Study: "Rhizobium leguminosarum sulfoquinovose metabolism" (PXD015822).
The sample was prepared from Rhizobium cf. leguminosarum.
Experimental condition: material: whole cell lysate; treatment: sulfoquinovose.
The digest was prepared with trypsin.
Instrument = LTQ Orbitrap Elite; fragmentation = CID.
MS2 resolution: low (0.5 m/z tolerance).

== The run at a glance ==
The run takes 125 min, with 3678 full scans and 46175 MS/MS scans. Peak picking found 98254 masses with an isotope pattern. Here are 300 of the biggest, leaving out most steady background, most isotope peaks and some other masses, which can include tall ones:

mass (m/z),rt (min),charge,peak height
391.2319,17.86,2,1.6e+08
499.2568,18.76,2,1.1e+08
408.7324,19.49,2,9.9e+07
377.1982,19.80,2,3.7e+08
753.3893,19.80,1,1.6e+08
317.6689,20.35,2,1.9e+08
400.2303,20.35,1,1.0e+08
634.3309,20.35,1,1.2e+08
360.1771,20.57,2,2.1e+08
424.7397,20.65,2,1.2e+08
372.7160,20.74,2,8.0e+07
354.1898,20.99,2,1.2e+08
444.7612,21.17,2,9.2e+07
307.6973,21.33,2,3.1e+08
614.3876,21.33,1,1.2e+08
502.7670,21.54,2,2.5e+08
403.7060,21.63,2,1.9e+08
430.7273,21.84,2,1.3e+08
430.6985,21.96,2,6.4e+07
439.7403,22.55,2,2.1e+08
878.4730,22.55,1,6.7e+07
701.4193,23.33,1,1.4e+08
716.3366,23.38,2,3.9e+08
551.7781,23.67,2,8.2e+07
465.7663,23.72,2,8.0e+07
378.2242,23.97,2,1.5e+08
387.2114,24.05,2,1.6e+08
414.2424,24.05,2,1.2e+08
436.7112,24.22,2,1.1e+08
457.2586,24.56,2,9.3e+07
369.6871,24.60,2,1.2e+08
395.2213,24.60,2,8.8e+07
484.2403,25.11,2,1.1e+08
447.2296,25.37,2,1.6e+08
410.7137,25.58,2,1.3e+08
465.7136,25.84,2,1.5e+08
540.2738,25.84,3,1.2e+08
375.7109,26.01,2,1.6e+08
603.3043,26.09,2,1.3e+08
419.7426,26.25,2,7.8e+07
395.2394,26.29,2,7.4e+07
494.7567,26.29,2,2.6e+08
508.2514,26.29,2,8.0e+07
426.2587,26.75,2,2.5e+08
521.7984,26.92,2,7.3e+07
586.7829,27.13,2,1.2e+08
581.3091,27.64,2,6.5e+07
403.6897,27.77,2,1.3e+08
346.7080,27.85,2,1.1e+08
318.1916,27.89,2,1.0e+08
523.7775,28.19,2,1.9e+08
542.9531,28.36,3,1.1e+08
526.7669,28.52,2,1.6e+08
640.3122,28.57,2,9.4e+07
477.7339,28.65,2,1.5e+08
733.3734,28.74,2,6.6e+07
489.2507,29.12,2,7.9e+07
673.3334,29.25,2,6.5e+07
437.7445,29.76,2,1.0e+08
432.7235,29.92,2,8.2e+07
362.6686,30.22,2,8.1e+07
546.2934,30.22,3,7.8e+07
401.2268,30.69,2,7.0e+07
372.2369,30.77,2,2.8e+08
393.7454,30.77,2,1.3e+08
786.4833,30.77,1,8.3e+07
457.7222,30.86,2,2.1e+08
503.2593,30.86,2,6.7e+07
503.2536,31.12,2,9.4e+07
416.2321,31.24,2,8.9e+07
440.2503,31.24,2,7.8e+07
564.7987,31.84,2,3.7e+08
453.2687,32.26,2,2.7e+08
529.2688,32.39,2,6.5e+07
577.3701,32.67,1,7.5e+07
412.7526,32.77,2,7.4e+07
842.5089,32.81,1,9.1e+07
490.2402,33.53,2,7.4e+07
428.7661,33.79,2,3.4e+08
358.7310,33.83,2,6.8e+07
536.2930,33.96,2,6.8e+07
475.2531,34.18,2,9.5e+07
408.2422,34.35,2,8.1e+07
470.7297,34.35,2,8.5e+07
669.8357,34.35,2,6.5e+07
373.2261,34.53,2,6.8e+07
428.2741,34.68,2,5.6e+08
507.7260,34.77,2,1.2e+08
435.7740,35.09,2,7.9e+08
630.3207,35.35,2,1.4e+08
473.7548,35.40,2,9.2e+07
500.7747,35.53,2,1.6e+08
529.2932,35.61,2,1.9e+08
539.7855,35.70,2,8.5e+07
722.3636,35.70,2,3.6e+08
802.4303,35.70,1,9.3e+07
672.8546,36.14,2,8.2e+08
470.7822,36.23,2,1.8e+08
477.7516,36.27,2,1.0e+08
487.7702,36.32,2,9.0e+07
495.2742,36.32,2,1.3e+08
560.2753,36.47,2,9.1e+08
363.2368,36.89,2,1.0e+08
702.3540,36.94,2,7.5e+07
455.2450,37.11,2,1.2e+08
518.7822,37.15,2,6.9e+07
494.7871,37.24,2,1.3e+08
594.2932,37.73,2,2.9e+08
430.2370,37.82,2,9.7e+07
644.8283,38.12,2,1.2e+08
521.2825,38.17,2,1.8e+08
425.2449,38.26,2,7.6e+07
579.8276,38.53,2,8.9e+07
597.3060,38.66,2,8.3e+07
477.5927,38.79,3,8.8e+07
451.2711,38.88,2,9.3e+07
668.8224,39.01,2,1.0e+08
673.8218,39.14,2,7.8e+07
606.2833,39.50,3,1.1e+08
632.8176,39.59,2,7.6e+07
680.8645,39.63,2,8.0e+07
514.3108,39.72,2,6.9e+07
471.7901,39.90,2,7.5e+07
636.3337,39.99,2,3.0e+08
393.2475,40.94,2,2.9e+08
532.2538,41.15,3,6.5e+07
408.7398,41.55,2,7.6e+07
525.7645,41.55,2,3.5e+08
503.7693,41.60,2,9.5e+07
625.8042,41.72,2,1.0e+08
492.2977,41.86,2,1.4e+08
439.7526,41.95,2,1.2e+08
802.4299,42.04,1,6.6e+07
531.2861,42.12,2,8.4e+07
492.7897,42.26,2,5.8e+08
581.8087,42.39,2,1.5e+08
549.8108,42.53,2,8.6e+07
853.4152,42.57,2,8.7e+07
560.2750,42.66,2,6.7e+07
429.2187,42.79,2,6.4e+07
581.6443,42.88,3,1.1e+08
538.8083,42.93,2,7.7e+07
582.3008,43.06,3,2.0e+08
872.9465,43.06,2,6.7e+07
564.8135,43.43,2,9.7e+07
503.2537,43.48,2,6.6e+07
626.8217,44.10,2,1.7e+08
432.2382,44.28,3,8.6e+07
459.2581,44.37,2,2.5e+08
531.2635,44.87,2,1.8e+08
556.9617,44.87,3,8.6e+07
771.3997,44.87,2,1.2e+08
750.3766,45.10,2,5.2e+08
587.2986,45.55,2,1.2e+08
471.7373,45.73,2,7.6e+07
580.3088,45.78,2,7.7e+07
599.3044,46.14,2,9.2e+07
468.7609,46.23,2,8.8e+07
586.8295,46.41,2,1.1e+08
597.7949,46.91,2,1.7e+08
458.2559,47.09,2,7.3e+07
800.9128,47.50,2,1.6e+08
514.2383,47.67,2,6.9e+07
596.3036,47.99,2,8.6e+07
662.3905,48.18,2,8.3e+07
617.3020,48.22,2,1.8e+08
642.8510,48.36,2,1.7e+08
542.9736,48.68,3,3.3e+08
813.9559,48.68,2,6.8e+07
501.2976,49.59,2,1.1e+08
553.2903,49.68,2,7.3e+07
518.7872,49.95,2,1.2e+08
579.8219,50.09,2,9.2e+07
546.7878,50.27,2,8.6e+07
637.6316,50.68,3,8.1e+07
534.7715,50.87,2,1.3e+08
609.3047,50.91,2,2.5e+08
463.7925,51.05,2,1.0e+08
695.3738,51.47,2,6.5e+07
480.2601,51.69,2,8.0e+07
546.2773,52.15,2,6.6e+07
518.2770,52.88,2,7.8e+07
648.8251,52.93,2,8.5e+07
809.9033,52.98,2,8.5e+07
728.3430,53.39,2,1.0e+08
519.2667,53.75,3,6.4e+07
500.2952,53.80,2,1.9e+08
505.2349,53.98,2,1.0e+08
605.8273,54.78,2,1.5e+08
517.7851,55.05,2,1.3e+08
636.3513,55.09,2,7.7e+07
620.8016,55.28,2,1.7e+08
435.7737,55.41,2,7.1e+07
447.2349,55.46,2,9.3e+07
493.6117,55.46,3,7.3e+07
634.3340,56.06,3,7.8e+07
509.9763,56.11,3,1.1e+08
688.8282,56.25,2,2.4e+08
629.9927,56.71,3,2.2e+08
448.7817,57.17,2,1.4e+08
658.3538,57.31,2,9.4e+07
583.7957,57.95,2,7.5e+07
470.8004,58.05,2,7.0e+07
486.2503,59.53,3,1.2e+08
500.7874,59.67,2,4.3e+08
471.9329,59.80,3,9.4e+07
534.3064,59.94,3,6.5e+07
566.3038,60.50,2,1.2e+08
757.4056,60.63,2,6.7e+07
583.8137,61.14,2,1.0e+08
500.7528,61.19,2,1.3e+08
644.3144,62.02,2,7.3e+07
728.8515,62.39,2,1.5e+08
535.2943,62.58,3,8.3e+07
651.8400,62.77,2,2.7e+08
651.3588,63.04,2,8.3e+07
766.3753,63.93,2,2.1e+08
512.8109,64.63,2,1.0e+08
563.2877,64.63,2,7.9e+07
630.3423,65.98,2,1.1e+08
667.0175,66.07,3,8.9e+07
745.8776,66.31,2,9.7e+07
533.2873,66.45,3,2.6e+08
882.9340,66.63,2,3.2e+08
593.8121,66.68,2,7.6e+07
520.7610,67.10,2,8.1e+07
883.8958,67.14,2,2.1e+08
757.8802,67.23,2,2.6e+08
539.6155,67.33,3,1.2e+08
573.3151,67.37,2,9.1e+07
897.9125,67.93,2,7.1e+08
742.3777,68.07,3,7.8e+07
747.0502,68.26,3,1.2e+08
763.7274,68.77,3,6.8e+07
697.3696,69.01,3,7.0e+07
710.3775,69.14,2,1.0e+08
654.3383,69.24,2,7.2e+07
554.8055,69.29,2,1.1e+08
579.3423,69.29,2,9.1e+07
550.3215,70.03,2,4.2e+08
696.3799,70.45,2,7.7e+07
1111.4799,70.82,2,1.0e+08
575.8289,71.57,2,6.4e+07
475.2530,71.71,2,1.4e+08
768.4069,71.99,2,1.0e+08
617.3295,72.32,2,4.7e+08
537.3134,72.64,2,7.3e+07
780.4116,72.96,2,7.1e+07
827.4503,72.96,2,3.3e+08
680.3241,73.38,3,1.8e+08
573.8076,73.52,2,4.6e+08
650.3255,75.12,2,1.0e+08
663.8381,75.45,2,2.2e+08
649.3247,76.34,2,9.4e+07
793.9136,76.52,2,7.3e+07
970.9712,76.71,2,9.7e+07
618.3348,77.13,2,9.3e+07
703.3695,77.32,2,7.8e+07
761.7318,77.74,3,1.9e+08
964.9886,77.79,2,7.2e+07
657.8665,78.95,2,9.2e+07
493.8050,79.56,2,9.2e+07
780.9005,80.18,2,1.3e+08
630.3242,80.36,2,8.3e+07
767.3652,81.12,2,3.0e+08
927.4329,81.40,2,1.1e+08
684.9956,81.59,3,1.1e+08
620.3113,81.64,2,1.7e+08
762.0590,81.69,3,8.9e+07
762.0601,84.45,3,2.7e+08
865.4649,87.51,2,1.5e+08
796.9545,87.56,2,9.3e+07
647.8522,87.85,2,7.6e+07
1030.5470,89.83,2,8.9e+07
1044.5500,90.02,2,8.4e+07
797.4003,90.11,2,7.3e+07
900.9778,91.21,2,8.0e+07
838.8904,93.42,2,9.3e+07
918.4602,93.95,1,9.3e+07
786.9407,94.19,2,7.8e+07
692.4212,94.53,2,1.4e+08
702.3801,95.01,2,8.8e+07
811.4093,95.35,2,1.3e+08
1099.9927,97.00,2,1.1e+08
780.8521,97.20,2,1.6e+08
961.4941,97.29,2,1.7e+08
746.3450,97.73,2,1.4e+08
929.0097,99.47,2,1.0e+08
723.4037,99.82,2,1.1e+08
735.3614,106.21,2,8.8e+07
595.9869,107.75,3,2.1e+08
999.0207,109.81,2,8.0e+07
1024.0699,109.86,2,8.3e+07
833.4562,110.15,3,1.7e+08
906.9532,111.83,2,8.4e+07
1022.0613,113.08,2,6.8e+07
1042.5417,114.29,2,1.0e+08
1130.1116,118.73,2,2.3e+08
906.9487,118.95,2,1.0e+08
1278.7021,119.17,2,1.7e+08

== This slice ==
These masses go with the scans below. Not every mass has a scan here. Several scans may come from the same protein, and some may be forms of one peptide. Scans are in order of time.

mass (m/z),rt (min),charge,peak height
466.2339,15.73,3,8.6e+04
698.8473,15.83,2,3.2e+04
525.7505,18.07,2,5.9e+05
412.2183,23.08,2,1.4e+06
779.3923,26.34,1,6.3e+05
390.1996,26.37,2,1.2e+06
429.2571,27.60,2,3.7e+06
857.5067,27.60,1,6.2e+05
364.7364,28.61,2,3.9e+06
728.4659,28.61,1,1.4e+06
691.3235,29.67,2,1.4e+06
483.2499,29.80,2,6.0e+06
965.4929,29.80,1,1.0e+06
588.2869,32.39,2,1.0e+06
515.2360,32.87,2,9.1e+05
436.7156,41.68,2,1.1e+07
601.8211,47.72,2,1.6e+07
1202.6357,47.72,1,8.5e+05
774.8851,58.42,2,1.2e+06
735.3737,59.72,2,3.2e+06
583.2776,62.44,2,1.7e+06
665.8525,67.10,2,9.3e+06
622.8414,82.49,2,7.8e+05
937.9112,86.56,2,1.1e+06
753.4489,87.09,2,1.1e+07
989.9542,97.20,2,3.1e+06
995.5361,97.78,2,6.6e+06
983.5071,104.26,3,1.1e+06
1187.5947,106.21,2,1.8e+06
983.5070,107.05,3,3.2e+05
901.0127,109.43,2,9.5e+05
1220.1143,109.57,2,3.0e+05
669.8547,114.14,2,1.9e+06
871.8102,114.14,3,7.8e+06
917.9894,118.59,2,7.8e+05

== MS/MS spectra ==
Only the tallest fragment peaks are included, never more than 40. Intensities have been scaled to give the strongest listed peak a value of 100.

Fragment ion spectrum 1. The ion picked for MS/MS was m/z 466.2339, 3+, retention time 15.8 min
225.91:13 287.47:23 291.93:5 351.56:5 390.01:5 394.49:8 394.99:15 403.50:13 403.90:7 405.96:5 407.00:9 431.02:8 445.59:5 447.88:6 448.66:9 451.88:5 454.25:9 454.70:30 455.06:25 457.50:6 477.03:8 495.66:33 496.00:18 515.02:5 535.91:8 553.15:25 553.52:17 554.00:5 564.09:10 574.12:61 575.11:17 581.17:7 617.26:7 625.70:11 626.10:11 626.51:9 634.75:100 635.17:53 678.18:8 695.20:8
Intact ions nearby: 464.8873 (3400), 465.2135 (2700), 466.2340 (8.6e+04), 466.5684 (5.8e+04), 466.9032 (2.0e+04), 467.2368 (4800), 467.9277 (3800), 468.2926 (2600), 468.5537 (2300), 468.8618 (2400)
Candidate: KYDSSNKPAMQK (confident, 99%)
Protein: Acyl-CoA dehydrogenase (HLI17_07445, A0A7Y2R2P8, Rhizobium laguerreae)
Fragment ions:
* 405.96 = y3
* 477.03 = y4
* 574.12 = y5
* 287.47 = y5++
* 351.56 = y6++
* 495.66 = y9++
* 634.75 = y11++
* 291.93 = b2
* 407.00 = b3
* 581.17 = b5
* 695.20 = b6
* 390.01 = b3-NH3
* 564.09 = b5-NH3
* 625.70 = b11++ or y11-H2O++
* 575.11 = y5 iso1

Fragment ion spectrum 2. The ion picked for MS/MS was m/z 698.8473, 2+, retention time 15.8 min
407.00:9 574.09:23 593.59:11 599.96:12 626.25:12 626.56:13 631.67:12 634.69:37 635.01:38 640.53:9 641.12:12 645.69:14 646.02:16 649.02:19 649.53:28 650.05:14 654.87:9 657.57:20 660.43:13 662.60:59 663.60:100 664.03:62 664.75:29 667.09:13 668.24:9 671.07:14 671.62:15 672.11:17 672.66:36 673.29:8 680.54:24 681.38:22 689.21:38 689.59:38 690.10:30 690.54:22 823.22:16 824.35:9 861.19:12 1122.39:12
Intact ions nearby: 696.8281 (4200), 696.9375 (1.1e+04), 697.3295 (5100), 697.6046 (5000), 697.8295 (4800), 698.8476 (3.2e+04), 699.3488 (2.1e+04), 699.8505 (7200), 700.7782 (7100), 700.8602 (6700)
The same neutral mass as scan 1, in a different charge state and at about the same time. Recurring here: scan 1's b3, y5 and y11++.
Candidate: KYDSSNKPAMQK (fairly confident, 90%)
Protein: Acyl-CoA dehydrogenase (HLI17_07445, A0A7Y2R2P8, Rhizobium laguerreae)
Fragment ions:
* 574.09 = y5
* 635.01 = y11++
* 407.00 = b3
* 823.22 = b7
* 1122.39 = b10
* 689.59 = precursor-H2O++
* 824.35 = b7 iso1

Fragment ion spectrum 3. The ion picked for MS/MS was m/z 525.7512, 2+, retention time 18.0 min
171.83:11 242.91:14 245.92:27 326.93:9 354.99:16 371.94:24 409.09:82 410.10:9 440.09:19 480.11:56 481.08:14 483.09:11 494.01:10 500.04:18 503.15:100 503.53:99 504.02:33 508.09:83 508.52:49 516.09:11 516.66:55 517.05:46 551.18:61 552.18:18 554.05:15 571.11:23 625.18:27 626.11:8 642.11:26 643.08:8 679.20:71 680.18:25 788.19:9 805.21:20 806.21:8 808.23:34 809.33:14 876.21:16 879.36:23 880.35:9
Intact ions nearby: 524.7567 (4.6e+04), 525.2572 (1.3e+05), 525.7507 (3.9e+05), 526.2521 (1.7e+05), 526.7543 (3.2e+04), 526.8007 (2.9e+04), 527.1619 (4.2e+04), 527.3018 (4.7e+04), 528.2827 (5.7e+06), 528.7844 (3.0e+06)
Candidate: GNAEQAAYAR (confident, 99%)
Protein: Acyl-CoA dehydrogenase (HLI17_07445, A0A7Y2R2P8, Rhizobium laguerreae)
Fragment ions:
* 245.92 = y2
* 409.09 = y3
* 480.11 = y4
* 551.18 = y5
* 679.20 = y6
* 808.23 = y7
* 879.36 = y8
* 440.09 = y8++
* 171.83 = b2
* 242.91 = b3
* 371.94 = b4
* 500.04 = b5
* 571.11 = b6
* 642.11 = b7
* 805.21 = b8
* 876.21 = b9
* 354.99 = b4-NH3
* 483.09 = b5-NH3
* 554.05 = b6-NH3
* 625.18 = b7-NH3
* 788.19 = b8-NH3
* 516.66 = precursor-H2O++
* 410.10 = y3 iso1
* 481.08 = y4 iso1
* 552.18 = y5 iso1
* 626.11 = b7-NH3 iso1
* 643.08 = b7 iso1
* 680.18 = y6 iso1
* 806.21 = b8 iso1
* 809.33 = y7 iso1
* 880.35 = y8 iso1

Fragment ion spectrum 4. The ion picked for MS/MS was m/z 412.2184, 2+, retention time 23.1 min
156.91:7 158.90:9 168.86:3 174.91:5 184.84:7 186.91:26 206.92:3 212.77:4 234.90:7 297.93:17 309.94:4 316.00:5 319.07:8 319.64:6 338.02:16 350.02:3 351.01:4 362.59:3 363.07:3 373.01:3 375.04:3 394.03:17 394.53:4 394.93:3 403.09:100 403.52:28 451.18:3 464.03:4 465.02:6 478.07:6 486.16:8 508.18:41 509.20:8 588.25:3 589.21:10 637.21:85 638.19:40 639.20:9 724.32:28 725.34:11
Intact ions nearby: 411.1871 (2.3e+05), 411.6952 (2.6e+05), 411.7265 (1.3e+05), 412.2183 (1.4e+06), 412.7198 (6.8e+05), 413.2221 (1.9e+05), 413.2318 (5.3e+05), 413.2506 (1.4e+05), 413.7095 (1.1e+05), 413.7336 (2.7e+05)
Candidate: VSEGIYR (leaning, 80%) or VSEGLYR (doubtful, 20%)
Protein: Acyl-CoA dehydrogenase (HLI17_07445, A0A7Y2R2P8, Rhizobium laguerreae)
Fragment ions, taking the likeliest candidate:
* 174.91 = y1
* 338.02 = y2
* 451.18 = y3
* 508.18 = y4
* 637.21 = y5
* 319.07 = y5++
* 724.32 = y6
* 362.59 = y6++
* 186.91 = b2
* 316.00 = b3
* 373.01 = b4
* 486.16 = b5
* 156.91 = y1-H2O
* 297.93 = b3-H2O
* 158.90 = a2
* 403.09 = precursor-H2O++
* 509.20 = y4 iso1
* 638.19 = y5 iso1
* 725.34 = y6 iso1

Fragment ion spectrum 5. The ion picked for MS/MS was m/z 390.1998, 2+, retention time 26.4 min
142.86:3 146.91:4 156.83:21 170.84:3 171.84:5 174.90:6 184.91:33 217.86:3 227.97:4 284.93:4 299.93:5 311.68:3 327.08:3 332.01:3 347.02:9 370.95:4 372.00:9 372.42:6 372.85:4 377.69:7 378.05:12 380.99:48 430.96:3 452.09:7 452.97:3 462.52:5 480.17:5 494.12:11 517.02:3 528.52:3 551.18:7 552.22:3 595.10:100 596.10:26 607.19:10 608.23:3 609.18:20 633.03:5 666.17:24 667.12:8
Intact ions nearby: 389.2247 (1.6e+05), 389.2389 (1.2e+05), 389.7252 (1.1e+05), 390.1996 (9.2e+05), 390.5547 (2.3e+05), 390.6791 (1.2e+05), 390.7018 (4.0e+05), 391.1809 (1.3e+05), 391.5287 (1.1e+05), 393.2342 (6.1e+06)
Candidate: LADAFDK (fairly confident, 95%)
Protein: Acyl-CoA dehydrogenase (HLI17_07445, A0A7Y2R2P8, Rhizobium laguerreae)
Fragment ions:
* 146.91 = y1
* 480.17 = y4
* 595.10 = y5
* 666.17 = y6
* 184.91 = b2
* 299.93 = b3
* 370.95 = b4
* 633.03 = b6
* 156.83 = a2
* 380.99 = precursor-H2O++
* 596.10 = y5 iso1
* 667.12 = y6 iso1

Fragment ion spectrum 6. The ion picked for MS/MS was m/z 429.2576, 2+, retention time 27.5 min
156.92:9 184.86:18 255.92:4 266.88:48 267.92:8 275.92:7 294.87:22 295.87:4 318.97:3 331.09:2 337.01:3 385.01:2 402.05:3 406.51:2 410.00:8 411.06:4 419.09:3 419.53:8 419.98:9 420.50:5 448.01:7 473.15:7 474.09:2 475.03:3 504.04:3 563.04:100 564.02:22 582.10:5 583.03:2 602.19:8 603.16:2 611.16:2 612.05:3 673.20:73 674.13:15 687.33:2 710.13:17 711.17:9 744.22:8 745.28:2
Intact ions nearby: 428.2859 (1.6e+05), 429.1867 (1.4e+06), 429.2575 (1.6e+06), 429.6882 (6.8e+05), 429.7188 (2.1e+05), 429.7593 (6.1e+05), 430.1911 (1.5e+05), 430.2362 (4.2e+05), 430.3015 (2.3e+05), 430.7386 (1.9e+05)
Candidate: LAAEAAALK (fairly confident, 95%)
Protein: 2-dehydro-3-deoxy-phosphogluconate aldolase (ELI19_18620, A0ABD7PVN7, Rhizobium leguminosarum)
Fragment ions:
* 331.09 = y3
* 402.05 = y4
* 473.15 = y5
* 602.19 = y6
* 673.20 = y7
* 337.01 = y7++
* 744.22 = y8
* 184.86 = b2
* 255.92 = b3
* 156.92 = a2
* 419.98 = precursor-H2O++
* 474.09 = y5 iso1
* 603.16 = y6 iso1
* 674.13 = y7 iso1
* 745.28 = y8 iso1

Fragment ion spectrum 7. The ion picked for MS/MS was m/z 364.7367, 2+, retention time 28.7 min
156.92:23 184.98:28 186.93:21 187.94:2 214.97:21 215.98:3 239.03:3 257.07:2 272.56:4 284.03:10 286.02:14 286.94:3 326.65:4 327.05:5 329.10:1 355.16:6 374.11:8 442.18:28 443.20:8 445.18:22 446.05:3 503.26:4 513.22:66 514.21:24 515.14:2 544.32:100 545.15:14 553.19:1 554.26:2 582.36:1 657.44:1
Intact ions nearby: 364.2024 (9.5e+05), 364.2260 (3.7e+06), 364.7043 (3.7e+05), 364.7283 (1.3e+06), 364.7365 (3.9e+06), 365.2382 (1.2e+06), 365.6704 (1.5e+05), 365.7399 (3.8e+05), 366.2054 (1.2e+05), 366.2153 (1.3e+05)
Candidate: ALVAGGLK (confident, 98%)
Protein: 2-dehydro-3-deoxy-phosphogluconate aldolase (ELI19_18620, A0ABD7PVN7, Rhizobium leguminosarum)
Fragment ions:
* 374.11 = y4
* 445.18 = y5
* 544.32 = y6
* 272.56 = y6++
* 184.98 = b2
* 284.03 = b3
* 355.16 = b4
* 582.36 = b7
* 156.92 = a2
* 327.05 = a4
* 446.05 = y5 iso1
* 545.15 = y6 iso1

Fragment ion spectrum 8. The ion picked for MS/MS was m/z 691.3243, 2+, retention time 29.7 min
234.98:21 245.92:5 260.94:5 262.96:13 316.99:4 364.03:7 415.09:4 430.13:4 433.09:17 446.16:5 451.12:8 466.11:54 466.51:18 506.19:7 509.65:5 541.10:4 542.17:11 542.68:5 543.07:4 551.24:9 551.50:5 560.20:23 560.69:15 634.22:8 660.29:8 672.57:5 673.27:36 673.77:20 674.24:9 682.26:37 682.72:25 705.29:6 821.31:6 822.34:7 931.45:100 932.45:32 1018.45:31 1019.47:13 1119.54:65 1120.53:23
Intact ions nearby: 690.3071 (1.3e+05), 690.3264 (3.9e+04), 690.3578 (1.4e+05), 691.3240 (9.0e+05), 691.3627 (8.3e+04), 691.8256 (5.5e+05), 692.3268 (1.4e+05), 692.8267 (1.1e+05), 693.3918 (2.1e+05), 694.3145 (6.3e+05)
Candidate: YVTSPEAQEMAR (confident, 99%)
Protein: Acyl-CoA dehydrogenase (HLI17_07445, A0A7Y2R2P8, Rhizobium laguerreae)
Fragment ions:
* 506.19 = y4
* 634.22 = y5
* 705.29 = y6
* 931.45 = y8
* 466.11 = y8++
* 1018.45 = y9
* 509.65 = y9++
* 1119.54 = y10
* 560.20 = y10++
* 262.96 = b2
* 364.03 = b3
* 451.12 = b4
* 551.24 = y10-H2O++
* 433.09 = b4-H2O
* 660.29 = b6-NH3
* 234.98 = a2
* 682.26 = precursor-H2O++
* 932.45 = y8 iso1
* 1019.47 = y9 iso1
* 1120.53 = y10 iso1

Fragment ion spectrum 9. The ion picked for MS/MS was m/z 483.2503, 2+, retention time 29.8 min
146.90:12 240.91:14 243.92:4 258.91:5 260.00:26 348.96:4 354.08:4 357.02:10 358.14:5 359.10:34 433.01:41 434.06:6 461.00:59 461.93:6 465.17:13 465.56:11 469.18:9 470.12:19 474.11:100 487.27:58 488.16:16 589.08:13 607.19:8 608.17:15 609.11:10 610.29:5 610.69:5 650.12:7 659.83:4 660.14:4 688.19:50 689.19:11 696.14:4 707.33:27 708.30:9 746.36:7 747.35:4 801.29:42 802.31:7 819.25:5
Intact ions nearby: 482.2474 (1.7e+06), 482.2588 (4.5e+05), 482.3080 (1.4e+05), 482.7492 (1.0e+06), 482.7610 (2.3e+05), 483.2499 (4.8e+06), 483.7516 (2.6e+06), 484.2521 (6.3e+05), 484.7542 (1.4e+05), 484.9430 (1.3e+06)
Candidate: EEGYQVLK (fairly confident, 95%)
Protein: 2-dehydro-3-deoxy-phosphogluconate aldolase (ELI19_18620, A0ABD7PVN7, Rhizobium leguminosarum)
Fragment ions:
* 146.90 = y1
* 260.00 = y2
* 359.10 = y3
* 487.27 = y4
* 650.12 = y5
* 707.33 = y6
* 354.08 = y6++
* 258.91 = b2
* 607.19 = b5
* 469.18 = y4-H2O
* 470.12 = y4-NH3
* 240.91 = b2-H2O
* 461.00 = b4-H2O
* 589.08 = b5-H2O
* 688.19 = b6-H2O
* 801.29 = b7-H2O
* 474.11 = precursor-H2O++
* 461.93 = b4-H2O iso1
* 488.16 = y4 iso1
* 708.30 = y6 iso1

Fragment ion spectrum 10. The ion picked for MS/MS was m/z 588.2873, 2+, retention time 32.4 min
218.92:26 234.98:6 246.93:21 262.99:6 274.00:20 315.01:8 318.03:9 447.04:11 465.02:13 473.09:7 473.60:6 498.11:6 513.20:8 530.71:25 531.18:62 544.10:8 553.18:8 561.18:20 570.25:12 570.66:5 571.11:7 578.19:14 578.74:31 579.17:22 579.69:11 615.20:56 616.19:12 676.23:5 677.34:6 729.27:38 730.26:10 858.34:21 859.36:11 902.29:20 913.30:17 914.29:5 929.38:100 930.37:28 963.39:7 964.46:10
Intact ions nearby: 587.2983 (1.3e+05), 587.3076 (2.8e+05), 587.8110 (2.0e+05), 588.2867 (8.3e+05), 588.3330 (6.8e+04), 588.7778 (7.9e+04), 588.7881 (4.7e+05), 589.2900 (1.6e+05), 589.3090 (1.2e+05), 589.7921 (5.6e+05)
Candidate: FVAENPEDVR (confident, 99%)
Protein: Purine nucleoside phosphorylase (pgeF, A0A7Y2R6D8, Rhizobium laguerreae)
Fragment ions:
* 274.00 = y2
* 615.20 = y5
* 729.27 = y6
* 858.34 = y7
* 929.38 = y8
* 246.93 = b2
* 318.03 = b3
* 447.04 = b4
* 561.18 = b5
* 902.29 = b8
* 544.10 = b5-NH3
* 218.92 = a2
* 579.17 = precursor-H2O++
* 616.19 = y5 iso1
* 730.26 = y6 iso1
* 859.36 = y7 iso1
* 930.37 = y8 iso1

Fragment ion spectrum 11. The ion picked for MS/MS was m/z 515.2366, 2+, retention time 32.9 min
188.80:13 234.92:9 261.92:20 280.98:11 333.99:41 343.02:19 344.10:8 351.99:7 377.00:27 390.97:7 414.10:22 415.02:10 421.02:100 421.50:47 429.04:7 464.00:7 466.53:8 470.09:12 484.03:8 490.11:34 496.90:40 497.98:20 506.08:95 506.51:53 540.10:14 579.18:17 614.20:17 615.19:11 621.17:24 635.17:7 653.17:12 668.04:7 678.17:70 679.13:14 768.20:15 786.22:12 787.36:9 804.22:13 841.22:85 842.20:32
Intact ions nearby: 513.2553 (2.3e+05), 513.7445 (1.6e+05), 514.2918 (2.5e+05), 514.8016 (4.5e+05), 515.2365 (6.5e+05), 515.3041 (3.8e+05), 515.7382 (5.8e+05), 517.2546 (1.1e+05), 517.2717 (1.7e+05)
Candidate: STYGMLDSR (confident, 99%)
Protein: Acyl-CoA dehydrogenase (HLI17_07445, A0A7Y2R2P8, Rhizobium laguerreae)
Fragment ions:
* 261.92 = y2
* 377.00 = y3
* 490.11 = y4
* 621.17 = y5
* 678.17 = y6
* 841.22 = y7
* 421.02 = y7++
* 188.80 = b2
* 351.99 = b3
* 540.10 = b5
* 653.17 = b6
* 768.20 = b7
* 333.99 = b3-H2O
* 390.97 = b4-H2O
* 635.17 = b6-H2O
* 506.08 = precursor-H2O++
* 679.13 = y6 iso1
* 842.20 = y7 iso1

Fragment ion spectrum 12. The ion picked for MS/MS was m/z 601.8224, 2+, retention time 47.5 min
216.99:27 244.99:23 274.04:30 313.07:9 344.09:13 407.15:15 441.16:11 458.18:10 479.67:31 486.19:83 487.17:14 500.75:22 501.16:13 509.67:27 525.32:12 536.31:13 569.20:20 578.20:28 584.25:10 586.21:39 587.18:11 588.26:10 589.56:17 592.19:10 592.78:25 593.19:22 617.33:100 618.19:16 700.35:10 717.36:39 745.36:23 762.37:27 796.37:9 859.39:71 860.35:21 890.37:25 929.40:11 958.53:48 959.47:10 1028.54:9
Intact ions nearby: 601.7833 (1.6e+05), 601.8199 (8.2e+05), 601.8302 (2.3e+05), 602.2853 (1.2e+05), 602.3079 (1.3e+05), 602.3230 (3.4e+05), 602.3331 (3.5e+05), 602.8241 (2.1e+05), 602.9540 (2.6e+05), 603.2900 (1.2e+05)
Candidate: MLVNQPIMTR (confident, 99%)
Protein: Acyl-CoA dehydrogenase (HLI17_07445, A0A7Y2R2P8, Rhizobium laguerreae)
Fragment ions:
* 407.15 = y3
* 617.33 = y5
* 745.36 = y6
* 859.39 = y7
* 958.53 = y8
* 479.67 = y8++
* 536.31 = y9++
* 244.99 = b2
* 344.09 = b3
* 458.18 = b4
* 586.21 = b5
* 796.37 = b7
* 1028.54 = b9
* 441.16 = b4-NH3
* 569.20 = b5-NH3
* 216.99 = a2
* 592.78 = precursor-H2O++
* 587.18 = b5 iso1
* 618.19 = y5 iso1
* 860.35 = y7 iso1
* 959.47 = y8 iso1

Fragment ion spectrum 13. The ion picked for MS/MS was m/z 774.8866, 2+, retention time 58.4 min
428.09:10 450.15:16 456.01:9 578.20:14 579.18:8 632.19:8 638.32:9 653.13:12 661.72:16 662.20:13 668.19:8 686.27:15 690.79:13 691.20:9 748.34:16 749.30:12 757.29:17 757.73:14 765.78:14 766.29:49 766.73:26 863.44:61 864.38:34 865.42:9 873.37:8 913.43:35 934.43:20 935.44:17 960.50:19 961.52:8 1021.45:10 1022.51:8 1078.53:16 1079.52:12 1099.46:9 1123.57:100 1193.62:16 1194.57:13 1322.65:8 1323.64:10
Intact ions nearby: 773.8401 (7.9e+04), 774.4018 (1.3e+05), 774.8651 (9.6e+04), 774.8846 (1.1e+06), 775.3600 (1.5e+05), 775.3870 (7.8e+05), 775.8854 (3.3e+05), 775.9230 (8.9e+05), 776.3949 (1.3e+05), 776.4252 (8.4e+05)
Candidate: LLEDGSAN(+0.98)GLQFQR (fairly confident, 95%)
Protein: Acyl-CoA dehydrogenase (HLI17_07445, A0A7Y2R2P8, Rhizobium laguerreae)
Fragment ions:
* 450.15 = y3
* 578.20 = y4
* 691.20 = y5
* 748.34 = y6
* 863.44 = y7
* 934.43 = y8
* 1021.45 = y9
* 1078.53 = y10
* 1193.62 = y11
* 1322.65 = y12
* 661.72 = y12++
* 686.27 = b7
* 1099.46 = b11
* 668.19 = b7-H2O
* 766.29 = precursor-H2O++
* 864.38 = y7 iso1
* 1079.52 = y10 iso1
* 1194.57 = y11 iso1

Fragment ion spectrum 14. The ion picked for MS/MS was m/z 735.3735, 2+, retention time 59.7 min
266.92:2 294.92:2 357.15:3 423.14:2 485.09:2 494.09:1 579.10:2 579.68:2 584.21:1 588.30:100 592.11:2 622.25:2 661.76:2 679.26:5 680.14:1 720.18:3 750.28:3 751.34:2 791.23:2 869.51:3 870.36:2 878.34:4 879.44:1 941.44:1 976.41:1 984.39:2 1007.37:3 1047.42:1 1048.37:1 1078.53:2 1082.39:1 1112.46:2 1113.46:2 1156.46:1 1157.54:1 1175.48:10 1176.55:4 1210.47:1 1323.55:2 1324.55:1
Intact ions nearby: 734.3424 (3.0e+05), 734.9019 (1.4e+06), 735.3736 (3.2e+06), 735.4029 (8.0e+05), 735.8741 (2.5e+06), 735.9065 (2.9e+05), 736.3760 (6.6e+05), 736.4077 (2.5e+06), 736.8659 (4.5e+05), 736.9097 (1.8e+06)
Candidate: FFPAEQAGGAAYLK (confident, 99%)
Protein: 2-dehydro-3-deoxy-phosphogluconate aldolase (ELI19_18620, A0ABD7PVN7, Rhizobium leguminosarum)
Fragment ions:
* 423.14 = y3
* 622.25 = y6
* 679.26 = y7
* 750.28 = y8
* 878.34 = y9
* 1007.37 = y10
* 1175.48 = y12
* 588.30 = y12++
* 661.76 = y13++
* 294.92 = b2
* 720.18 = b6
* 791.23 = b7
* 1210.47 = b12
* 1323.55 = b13
* 680.14 = y7 iso1
* 751.34 = y8 iso1
* 879.44 = y9 iso1
* 1176.55 = y12 iso1
* 1324.55 = b13 iso1

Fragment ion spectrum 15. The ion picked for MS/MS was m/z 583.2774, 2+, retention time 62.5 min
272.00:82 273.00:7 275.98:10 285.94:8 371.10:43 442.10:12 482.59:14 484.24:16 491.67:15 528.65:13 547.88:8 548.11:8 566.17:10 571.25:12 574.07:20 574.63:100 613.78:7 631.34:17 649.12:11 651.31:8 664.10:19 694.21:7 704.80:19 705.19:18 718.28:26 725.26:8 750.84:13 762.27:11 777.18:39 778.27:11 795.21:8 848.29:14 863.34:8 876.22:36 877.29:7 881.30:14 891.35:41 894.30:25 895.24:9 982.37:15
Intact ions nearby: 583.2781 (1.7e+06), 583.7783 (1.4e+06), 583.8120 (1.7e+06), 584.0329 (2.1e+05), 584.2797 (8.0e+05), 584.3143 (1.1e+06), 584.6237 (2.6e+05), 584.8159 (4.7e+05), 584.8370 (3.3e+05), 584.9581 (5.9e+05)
Candidate: EGMGC(+57.02)FLVPR (fairly confident, 95%)
Protein: Acyl-CoA dehydrogenase (HLI17_07445, A0A7Y2R2P8, Rhizobium laguerreae)
Fragment ions:
* 272.00 = y2
* 371.10 = y3
* 484.24 = y4
* 631.34 = y5
* 848.29 = y7
* 795.21 = b7
* 894.30 = b8
* 664.10 = b6-H2O
* 777.18 = b7-H2O
* 876.22 = b8-H2O
* 574.63 = precursor-H2O++
* 778.27 = b7-H2O iso1
* 895.24 = b8 iso1

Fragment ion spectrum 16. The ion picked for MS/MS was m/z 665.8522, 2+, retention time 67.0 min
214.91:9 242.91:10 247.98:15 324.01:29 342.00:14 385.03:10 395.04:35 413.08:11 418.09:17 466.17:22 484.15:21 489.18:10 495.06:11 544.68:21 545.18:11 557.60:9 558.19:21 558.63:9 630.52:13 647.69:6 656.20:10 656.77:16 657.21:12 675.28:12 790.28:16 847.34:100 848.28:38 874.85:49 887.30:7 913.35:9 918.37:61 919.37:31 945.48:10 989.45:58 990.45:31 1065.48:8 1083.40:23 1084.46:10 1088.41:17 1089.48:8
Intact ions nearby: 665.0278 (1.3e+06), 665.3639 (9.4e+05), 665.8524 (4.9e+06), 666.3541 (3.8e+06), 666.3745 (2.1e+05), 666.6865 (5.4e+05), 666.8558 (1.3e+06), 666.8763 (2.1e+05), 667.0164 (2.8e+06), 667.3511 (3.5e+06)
Candidate: ELVAAGDWAGITK (confident, 99%)
Protein: 2-dehydro-3-deoxy-phosphogluconate aldolase (ELI19_18620, A0ABD7PVN7, Rhizobium leguminosarum)
Fragment ions:
* 247.98 = y2
* 418.09 = y4
* 489.18 = y5
* 675.28 = y6
* 790.28 = y7
* 847.34 = y8
* 918.37 = y9
* 989.45 = y10
* 495.06 = y10++
* 1088.41 = y11
* 544.68 = y11++
* 242.91 = b2
* 342.00 = b3
* 413.08 = b4
* 484.15 = b5
* 656.20 = b7
* 913.35 = b9
* 1083.40 = b11
* 324.01 = b3-H2O
* 395.04 = b4-H2O
* 466.17 = b5-H2O
* 1065.48 = b11-H2O
* 214.91 = a2
* 385.03 = a4
* 656.77 = precursor-H2O++
* 848.28 = y8 iso1
* 919.37 = y9 iso1
* 990.45 = y10 iso1
* 1084.46 = b11 iso1
* 1089.48 = y11 iso1

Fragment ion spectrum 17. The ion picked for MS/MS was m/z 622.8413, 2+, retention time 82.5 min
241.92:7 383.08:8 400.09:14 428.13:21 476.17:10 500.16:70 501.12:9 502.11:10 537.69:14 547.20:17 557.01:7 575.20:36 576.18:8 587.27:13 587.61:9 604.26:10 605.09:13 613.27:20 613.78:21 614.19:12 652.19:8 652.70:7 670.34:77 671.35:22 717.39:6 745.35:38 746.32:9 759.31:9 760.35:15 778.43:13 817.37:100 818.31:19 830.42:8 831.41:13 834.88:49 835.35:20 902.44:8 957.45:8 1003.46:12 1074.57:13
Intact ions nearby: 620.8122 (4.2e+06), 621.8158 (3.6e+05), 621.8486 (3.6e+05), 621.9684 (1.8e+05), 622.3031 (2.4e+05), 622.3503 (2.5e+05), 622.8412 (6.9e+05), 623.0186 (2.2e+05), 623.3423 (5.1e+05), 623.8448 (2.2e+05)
Candidate: VAAWFGLPVER (confident, 99%)
Protein: Purine nucleoside phosphorylase (pgeF, A0A7Y2R6D8, Rhizobium laguerreae)
Fragment ions:
* 500.16 = y4
* 613.27 = y5
* 670.34 = y6
* 817.37 = y7
* 1003.46 = y8
* 502.11 = y8++
* 1074.57 = y9
* 537.69 = y9++
* 241.92 = b3
* 428.13 = b4
* 575.20 = b5
* 745.35 = b7
* 652.19 = y6-H2O
* 547.20 = a5
* 604.26 = a6
* 717.39 = a7
* 400.09 = a4 or y7-H2O++
* 613.78 = precursor-H2O++
* 501.12 = y4 iso1
* 576.18 = b5 iso1
* 671.35 = y6 iso1
* 746.32 = b7 iso1
* 818.31 = y7 iso1

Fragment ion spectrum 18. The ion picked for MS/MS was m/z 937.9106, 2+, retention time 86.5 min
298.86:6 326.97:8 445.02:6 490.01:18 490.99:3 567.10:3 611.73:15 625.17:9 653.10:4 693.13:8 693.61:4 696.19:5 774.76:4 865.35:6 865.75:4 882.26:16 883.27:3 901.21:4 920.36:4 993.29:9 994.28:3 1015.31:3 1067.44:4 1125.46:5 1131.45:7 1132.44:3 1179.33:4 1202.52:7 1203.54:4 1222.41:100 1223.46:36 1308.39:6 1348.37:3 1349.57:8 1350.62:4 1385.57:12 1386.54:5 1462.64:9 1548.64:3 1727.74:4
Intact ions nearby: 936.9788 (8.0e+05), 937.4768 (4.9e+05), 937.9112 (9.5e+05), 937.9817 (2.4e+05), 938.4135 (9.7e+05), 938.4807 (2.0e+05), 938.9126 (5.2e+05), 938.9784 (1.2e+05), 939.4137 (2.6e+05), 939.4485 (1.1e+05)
Candidate: unidentified

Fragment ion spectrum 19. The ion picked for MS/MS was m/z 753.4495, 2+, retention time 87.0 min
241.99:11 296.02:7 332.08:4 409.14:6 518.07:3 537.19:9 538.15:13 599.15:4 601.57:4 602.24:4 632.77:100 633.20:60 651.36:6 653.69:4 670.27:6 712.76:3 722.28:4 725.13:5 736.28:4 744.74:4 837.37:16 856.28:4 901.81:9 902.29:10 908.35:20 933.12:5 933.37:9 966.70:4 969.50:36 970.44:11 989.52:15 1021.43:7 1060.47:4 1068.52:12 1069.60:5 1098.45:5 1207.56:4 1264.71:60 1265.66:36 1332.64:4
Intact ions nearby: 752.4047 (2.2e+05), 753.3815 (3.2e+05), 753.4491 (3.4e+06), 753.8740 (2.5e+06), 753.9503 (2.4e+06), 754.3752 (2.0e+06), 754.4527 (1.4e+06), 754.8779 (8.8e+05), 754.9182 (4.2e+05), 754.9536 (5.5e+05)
Candidate: LQPVVPVLIVDDAK (tentative, 60%)
Protein: 2-dehydro-3-deoxy-phosphogluconate aldolase (ELI19_18620, A0ABD7PVN7, Rhizobium leguminosarum), if the peptide is right
Fragment ions:
* 969.50 = y9
* 1068.52 = y10
* 1264.71 = y12
* 632.77 = y12++
* 241.99 = b2
* 537.19 = b5
* 970.44 = y9 iso1
* 1069.60 = y10 iso1
* 1265.66 = y12 iso1

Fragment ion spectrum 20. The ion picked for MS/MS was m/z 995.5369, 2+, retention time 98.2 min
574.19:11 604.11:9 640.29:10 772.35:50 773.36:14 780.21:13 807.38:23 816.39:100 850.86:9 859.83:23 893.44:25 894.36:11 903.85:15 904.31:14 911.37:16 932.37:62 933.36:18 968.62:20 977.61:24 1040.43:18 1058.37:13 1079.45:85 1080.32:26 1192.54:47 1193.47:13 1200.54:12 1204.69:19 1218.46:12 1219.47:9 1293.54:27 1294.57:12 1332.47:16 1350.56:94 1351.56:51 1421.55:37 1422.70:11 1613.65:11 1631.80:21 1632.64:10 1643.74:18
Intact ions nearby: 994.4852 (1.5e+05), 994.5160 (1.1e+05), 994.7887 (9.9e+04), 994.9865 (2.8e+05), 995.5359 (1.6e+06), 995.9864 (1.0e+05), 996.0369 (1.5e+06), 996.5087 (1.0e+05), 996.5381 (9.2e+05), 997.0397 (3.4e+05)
Candidate: ALSSPLAGTLFC(+57.02)PTGGISLK (confident, 99%)
Protein: 2-dehydro-3-deoxy-phosphogluconate aldolase (ELI19_18620, A0ABD7PVN7, Rhizobium leguminosarum)
Fragment ions:
* 574.19 = y6
* 772.35 = y8
* 932.37 = y9
* 1079.45 = y10
* 1192.54 = y11
* 1293.54 = y12
* 1350.56 = y13
* 1421.55 = y14
* 1631.80 = y16
* 816.39 = y16++
* 859.83 = y17++
* 903.85 = y18++
* 640.29 = b7
* 911.37 = b10
* 1058.37 = b11
* 1218.46 = b12
* 1643.74 = b17
* 807.38 = y16-H2O++
* 850.86 = y17-H2O++
* 780.21 = b9-H2O
* 893.44 = b10-H2O
* 1040.43 = b11-H2O
* 1200.54 = b12-H2O
* 773.36 = y8 iso1
* 894.36 = b10-H2O iso1
* 933.36 = y9 iso1
* 1080.32 = y10 iso1
* 1193.47 = y11 iso1
* 1219.47 = b12 iso1
* 1294.57 = y12 iso1
* 1351.56 = y13 iso1
* 1422.70 = y14 iso1
* 1632.64 = y16 iso1

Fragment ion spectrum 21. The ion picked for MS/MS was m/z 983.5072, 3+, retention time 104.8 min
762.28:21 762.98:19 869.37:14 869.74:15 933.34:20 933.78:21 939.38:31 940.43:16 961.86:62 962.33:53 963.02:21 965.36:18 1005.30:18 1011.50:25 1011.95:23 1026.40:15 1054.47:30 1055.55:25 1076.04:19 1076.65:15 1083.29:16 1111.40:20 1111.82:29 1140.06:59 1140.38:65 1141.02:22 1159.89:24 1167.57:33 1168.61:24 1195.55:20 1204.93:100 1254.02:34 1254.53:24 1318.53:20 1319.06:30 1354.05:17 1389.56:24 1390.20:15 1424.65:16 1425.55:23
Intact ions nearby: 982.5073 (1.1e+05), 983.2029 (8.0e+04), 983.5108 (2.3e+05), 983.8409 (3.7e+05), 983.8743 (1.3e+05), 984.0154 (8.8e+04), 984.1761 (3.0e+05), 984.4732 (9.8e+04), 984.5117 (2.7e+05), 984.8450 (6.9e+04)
Candidate: AVAAEVEGAEVGAGTILNVAHWEAAVAAGSK (fairly confident, 90%)
Protein: 2-dehydro-3-deoxy-phosphogluconate aldolase (ELI19_18620, A0ABD7PVN7, Rhizobium leguminosarum)
Fragment ions:
* 762.28 = y15++
* 869.74 = y17++
* 933.78 = y19++
* 961.86 = y20++
* 1011.50 = y21++
* 1076.04 = y22++
* 1111.82 = y23++
* 1140.38 = y24++
* 1204.93 = y25++
* 1254.02 = y26++
* 1319.06 = y27++
* 1354.05 = y28++
* 1389.56 = y29++
* 1026.40 = b11
* 1425.55 = b16

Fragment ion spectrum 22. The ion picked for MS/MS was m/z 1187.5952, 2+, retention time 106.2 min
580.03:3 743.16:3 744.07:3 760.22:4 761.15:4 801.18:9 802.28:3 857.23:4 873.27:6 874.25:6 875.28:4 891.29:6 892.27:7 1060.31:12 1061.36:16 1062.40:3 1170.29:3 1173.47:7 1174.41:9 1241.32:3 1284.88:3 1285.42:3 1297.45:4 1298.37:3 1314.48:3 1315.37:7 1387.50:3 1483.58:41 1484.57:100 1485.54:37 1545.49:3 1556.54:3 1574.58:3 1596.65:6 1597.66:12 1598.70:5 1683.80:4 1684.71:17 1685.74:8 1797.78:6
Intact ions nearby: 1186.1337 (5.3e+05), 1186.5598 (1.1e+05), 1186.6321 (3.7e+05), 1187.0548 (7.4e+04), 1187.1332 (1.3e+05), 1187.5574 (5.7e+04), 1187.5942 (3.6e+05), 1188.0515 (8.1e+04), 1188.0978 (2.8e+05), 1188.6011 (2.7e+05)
Candidate: NANDYLSLPNVIC(+57.02)VGGSWVAPK (fairly confident, 90%)
Protein: 2-dehydro-3-deoxy-phosphogluconate aldolase (ELI19_18620, A0ABD7PVN7, Rhizobium leguminosarum)
Fragment ions:
* 801.18 = y8
* 1060.31 = y10
* 1173.47 = y11
* 1483.58 = y14
* 1596.65 = y15
* 1683.80 = y16
* 891.29 = b8
* 1314.48 = b12
* 760.22 = b7-H2O
* 873.27 = b8-H2O
* 874.25 = b8-NH3
* 1297.45 = b12-NH3
* 1556.54 = b14-NH3
* 802.28 = y8 iso1
* 875.28 = b8-NH3 iso1
* 1298.37 = b12-NH3 iso1

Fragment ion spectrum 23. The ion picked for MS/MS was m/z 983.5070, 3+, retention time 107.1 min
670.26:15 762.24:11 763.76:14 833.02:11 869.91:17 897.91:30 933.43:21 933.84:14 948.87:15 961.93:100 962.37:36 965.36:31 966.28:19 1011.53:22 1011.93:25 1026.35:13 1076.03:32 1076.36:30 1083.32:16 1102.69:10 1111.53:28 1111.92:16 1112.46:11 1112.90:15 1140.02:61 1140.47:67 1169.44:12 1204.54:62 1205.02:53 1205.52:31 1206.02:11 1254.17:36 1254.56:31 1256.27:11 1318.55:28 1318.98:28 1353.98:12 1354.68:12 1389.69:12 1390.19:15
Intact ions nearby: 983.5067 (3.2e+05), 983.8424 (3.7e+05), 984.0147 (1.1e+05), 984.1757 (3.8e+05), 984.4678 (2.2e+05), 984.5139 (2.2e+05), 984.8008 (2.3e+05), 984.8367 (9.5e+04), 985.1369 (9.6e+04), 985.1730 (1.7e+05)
The same precursor as scan 21, but 2 min later. Recurring here: scan 21's y19++, y20++, y21++, y22++, y23++, y24++, y25++ and y26++.
Candidate: AVAAEVEGAEVGAGTILNVAHWEAAVAAGSK (fairly confident, 90%)
Protein: 2-dehydro-3-deoxy-phosphogluconate aldolase (ELI19_18620, A0ABD7PVN7, Rhizobium leguminosarum)
Fragment ions:
* 762.24 = y15++
* 869.91 = y17++
* 897.91 = y18++
* 933.43 = y19++
* 961.93 = y20++
* 1011.93 = y21++
* 1076.03 = y22++
* 1111.53 = y23++
* 1140.47 = y24++
* 1204.54 = y25++
* 1254.17 = y26++
* 1318.55 = y27++
* 1354.68 = y28++
* 1390.19 = y29++
* 670.26 = b7
* 1026.35 = b11
* 1102.69 = y23-H2O++

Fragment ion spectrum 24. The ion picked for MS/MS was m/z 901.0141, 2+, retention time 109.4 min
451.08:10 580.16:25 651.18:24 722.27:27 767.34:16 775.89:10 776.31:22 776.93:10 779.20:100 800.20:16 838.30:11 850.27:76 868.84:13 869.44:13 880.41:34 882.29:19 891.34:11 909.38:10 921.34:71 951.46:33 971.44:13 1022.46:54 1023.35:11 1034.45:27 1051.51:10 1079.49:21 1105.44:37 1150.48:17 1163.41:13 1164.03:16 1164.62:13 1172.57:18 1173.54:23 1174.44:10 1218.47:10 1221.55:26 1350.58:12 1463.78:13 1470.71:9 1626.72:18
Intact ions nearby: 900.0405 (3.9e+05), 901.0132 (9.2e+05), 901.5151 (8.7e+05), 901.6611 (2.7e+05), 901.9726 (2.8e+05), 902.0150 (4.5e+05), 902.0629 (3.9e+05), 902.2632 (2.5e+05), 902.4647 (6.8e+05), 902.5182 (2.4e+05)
Candidate: LLVEQLALAAGAAELYR (confident, 99%)
Protein: Acyl-CoA dehydrogenase (HLI17_07445, A0A7Y2R2P8, Rhizobium laguerreae)
Fragment ions:
* 451.08 = y3
* 580.16 = y4
* 651.18 = y5
* 722.27 = y6
* 779.20 = y7
* 850.27 = y8
* 921.34 = y9
* 1034.45 = y10
* 1105.44 = y11
* 1218.47 = y12
* 767.34 = b7
* 880.41 = b8
* 951.46 = b9
* 1022.46 = b10
* 1079.49 = b11
* 1150.48 = b12
* 1221.55 = b13
* 1350.58 = b14
* 1463.78 = b15
* 1626.72 = b16
* 1051.51 = a11
* 1023.35 = b10 iso1

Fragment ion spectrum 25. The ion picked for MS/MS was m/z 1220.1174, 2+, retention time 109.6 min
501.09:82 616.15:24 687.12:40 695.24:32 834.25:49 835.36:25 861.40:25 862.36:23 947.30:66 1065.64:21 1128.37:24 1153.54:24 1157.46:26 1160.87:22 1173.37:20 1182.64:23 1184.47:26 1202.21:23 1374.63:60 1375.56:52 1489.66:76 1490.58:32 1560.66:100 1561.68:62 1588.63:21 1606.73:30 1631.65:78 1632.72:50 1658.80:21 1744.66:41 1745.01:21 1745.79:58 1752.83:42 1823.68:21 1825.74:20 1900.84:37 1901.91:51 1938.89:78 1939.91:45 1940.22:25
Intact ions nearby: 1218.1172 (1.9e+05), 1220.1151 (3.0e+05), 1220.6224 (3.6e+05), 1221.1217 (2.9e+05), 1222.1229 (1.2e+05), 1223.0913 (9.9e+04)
Candidate: SPGIALGVLAADC(+57.02)GPILFADPDNR (confident, 99%)
Protein: Purine nucleoside phosphorylase (pgeF, A0A7Y2R6D8, Rhizobium laguerreae)
Fragment ions:
* 501.09 = y4
* 616.15 = y5
* 687.12 = y6
* 834.25 = y7
* 947.30 = y8
* 1157.46 = y10
* 1374.63 = y12
* 1489.66 = y13
* 1560.66 = y14
* 1631.65 = y15
* 1744.66 = y16
* 1900.84 = y18
* 1128.37 = y22++
* 695.24 = b8
* 1065.64 = b12
* 1752.83 = b18
* 1938.89 = b20
* 1825.74 = y17-H2O
* 861.40 = b10-H2O
* 835.36 = y7 iso1
* 1375.56 = y12 iso1
* 1490.58 = y13 iso1
* 1561.68 = y14 iso1
* 1632.72 = y15 iso1
* 1901.91 = y18 iso1
* 1939.91 = b20 iso1

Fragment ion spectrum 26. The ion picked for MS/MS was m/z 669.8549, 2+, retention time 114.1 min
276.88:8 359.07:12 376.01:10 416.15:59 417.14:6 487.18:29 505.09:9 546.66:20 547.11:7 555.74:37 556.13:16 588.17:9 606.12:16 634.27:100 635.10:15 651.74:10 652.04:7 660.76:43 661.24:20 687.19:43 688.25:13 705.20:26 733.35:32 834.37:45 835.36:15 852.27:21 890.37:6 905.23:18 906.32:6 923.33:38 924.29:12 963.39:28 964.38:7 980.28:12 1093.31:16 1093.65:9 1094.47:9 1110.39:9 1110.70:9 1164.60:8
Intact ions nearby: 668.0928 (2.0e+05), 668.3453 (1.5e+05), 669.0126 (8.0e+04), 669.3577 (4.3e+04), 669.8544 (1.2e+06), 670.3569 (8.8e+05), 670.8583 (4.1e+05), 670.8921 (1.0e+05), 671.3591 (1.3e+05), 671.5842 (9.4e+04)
Candidate: DLFETVFAGLAR (confident, 99%)
Protein: Acyl-CoA dehydrogenase (HLI17_07445, A0A7Y2R2P8, Rhizobium laguerreae)
Fragment ions:
* 359.07 = y3
* 416.15 = y4
* 487.18 = y5
* 634.27 = y6
* 733.35 = y7
* 834.37 = y8
* 963.39 = y9
* 1110.39 = y10
* 555.74 = y10++
* 376.01 = b3
* 505.09 = b4
* 606.12 = b5
* 705.20 = b6
* 852.27 = b7
* 923.33 = b8
* 980.28 = b9
* 1164.60 = b11
* 546.66 = y10-H2O++
* 588.17 = b5-H2O
* 687.19 = b6-H2O
* 905.23 = b8-H2O
* 660.76 = precursor-H2O++
* 417.14 = y4 iso1
* 635.10 = y6 iso1
* 688.25 = b6-H2O iso1
* 835.36 = y8 iso1
* 924.29 = b8 iso1
* 964.38 = y9 iso1

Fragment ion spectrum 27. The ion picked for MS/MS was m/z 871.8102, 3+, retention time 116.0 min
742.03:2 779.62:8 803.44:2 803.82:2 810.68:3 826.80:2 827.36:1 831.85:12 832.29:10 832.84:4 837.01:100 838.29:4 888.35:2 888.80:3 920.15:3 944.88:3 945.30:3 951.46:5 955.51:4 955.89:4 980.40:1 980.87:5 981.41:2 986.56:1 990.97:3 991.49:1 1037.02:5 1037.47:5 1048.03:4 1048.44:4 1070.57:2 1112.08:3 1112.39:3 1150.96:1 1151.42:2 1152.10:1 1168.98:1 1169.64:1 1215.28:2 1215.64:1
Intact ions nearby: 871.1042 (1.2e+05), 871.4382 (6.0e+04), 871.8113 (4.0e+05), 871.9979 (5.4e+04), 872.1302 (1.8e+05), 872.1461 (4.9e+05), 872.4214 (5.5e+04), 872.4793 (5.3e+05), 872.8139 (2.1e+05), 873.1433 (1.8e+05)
Candidate: none found

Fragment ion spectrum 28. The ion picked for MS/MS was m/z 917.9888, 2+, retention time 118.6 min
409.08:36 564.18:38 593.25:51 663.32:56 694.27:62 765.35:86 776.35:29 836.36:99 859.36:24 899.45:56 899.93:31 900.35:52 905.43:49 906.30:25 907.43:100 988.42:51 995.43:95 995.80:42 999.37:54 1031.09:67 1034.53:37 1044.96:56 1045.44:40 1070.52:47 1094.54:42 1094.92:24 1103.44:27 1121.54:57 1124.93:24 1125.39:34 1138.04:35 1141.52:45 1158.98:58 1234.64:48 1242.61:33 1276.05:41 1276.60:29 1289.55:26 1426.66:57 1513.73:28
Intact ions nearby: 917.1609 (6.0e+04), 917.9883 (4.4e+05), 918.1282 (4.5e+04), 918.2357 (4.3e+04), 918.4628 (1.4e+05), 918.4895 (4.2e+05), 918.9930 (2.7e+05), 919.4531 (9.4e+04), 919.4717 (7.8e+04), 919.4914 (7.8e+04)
Candidate: VLADMALDVAAATALSFR (confident, 99%)
Protein: Acyl-CoA dehydrogenase (HLI17_07445, A0A7Y2R2P8, Rhizobium laguerreae)
Fragment ions:
* 409.08 = y3
* 593.25 = y5
* 694.27 = y6
* 765.35 = y7
* 836.36 = y8
* 907.43 = y9
* 1121.54 = y11
* 1234.64 = y12
* 776.35 = y15++
* 999.37 = b10
* 1070.52 = b11
* 1141.52 = b12
* 1242.61 = b13
* 1426.66 = b15
* 1513.73 = b16
* 1103.44 = y11-H2O
* 859.36 = y17-H2O++

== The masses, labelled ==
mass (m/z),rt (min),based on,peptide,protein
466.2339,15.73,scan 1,KYDSSNKPAMQK,Acyl-CoA dehydrogenase (A0A7Y2R2P8)
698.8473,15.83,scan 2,KYDSSNKPAMQK,Acyl-CoA dehydrogenase (A0A7Y2R2P8)
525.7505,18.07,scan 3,GNAEQAAYAR,Acyl-CoA dehydrogenase (A0A7Y2R2P8)
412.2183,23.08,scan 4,VSEGIYR (I or L uncertain),Acyl-CoA dehydrogenase (A0A7Y2R2P8)
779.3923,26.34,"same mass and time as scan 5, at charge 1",LADAFDK,Acyl-CoA dehydrogenase (A0A7Y2R2P8)
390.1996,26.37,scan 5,LADAFDK,Acyl-CoA dehydrogenase (A0A7Y2R2P8)
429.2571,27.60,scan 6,LAAEAAALK,2-dehydro-3-deoxy-phosphogluconate aldolase (A0ABD7PVN7)
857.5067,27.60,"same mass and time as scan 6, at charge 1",LAAEAAALK,2-dehydro-3-deoxy-phosphogluconate aldolase (A0ABD7PVN7)
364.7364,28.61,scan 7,ALVAGGLK,2-dehydro-3-deoxy-phosphogluconate aldolase (A0ABD7PVN7)
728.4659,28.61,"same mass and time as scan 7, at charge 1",ALVAGGLK,2-dehydro-3-deoxy-phosphogluconate aldolase (A0ABD7PVN7)
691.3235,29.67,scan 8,YVTSPEAQEMAR,Acyl-CoA dehydrogenase (A0A7Y2R2P8)
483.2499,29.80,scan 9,EEGYQVLK,2-dehydro-3-deoxy-phosphogluconate aldolase (A0ABD7PVN7)
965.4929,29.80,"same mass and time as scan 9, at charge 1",EEGYQVLK,2-dehydro-3-deoxy-phosphogluconate aldolase (A0ABD7PVN7)
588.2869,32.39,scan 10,FVAENPEDVR,pgeF
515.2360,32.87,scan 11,STYGMLDSR,Acyl-CoA dehydrogenase (A0A7Y2R2P8)
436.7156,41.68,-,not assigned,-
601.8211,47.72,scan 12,MLVNQPIMTR,Acyl-CoA dehydrogenase (A0A7Y2R2P8)
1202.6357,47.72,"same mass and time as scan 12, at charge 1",MLVNQPIMTR,Acyl-CoA dehydrogenase (A0A7Y2R2P8)
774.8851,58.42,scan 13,LLEDGSAN(+0.98)GLQFQR,Acyl-CoA dehydrogenase (A0A7Y2R2P8)
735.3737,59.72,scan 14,FFPAEQAGGAAYLK,2-dehydro-3-deoxy-phosphogluconate aldolase (A0ABD7PVN7)
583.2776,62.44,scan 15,EGMGC(+57.02)FLVPR,Acyl-CoA dehydrogenase (A0A7Y2R2P8)
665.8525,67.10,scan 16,ELVAAGDWAGITK,2-dehydro-3-deoxy-phosphogluconate aldolase (A0ABD7PVN7)
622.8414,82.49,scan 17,VAAWFGLPVER,pgeF
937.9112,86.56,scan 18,not assigned,-
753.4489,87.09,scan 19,LQPVVPVLIVDDAK (uncertain),"2-dehydro-3-deoxy-phosphogluconate aldolase (A0ABD7PVN7), if the peptide is right"
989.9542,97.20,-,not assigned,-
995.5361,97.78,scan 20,ALSSPLAGTLFC(+57.02)PTGGISLK,2-dehydro-3-deoxy-phosphogluconate aldolase (A0ABD7PVN7)
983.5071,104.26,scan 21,AVAAEVEGAEVGAGTILNVAHWEAAVAAGSK,2-dehydro-3-deoxy-phosphogluconate aldolase (A0ABD7PVN7)
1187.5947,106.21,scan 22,NANDYLSLPNVIC(+57.02)VGGSWVAPK,2-dehydro-3-deoxy-phosphogluconate aldolase (A0ABD7PVN7)
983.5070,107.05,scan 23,AVAAEVEGAEVGAGTILNVAHWEAAVAAGSK,2-dehydro-3-deoxy-phosphogluconate aldolase (A0ABD7PVN7)
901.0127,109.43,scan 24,LLVEQLALAAGAAELYR,Acyl-CoA dehydrogenase (A0A7Y2R2P8)
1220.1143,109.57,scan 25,SPGIALGVLAADC(+57.02)GPILFADPDNR,pgeF
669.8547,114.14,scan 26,DLFETVFAGLAR,Acyl-CoA dehydrogenase (A0A7Y2R2P8)
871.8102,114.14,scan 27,not assigned,-
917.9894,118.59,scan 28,VLADMALDVAAATALSFR,Acyl-CoA dehydrogenase (A0A7Y2R2P8)

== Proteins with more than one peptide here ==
- Scans 1, 2, 3, 4, 5, 8, 11, 12, 13, 15, 24, 26 and 28: 12 peptides of Acyl-CoA dehydrogenase (HLI17_07445, A0A7Y2R2P8, Rhizobium laguerreae). These scans cover residues 53-64, 171-182, 210-216, 240-263, 337-371, 374-383, 452-463, 492-508 and 529-537 of its 552 residues.
- Scans 6, 7, 9, 14, 16, 20, 21, 22 and 23: 8 peptides of 2-dehydro-3-deoxy-phosphogluconate aldolase (ELI19_18620, A0ABD7PVN7, Rhizobium leguminosarum). These scans cover residues 35-42, 59-89 and 126-211 of its 212 residues. Scan 19 may belong here too.
- Scans 10, 17 and 25: 3 peptides of Purine nucleoside phosphorylase (pgeF, A0A7Y2R6D8, Rhizobium laguerreae). These scans cover residues 62-72, 105-128 and 185-194 of its 264 residues.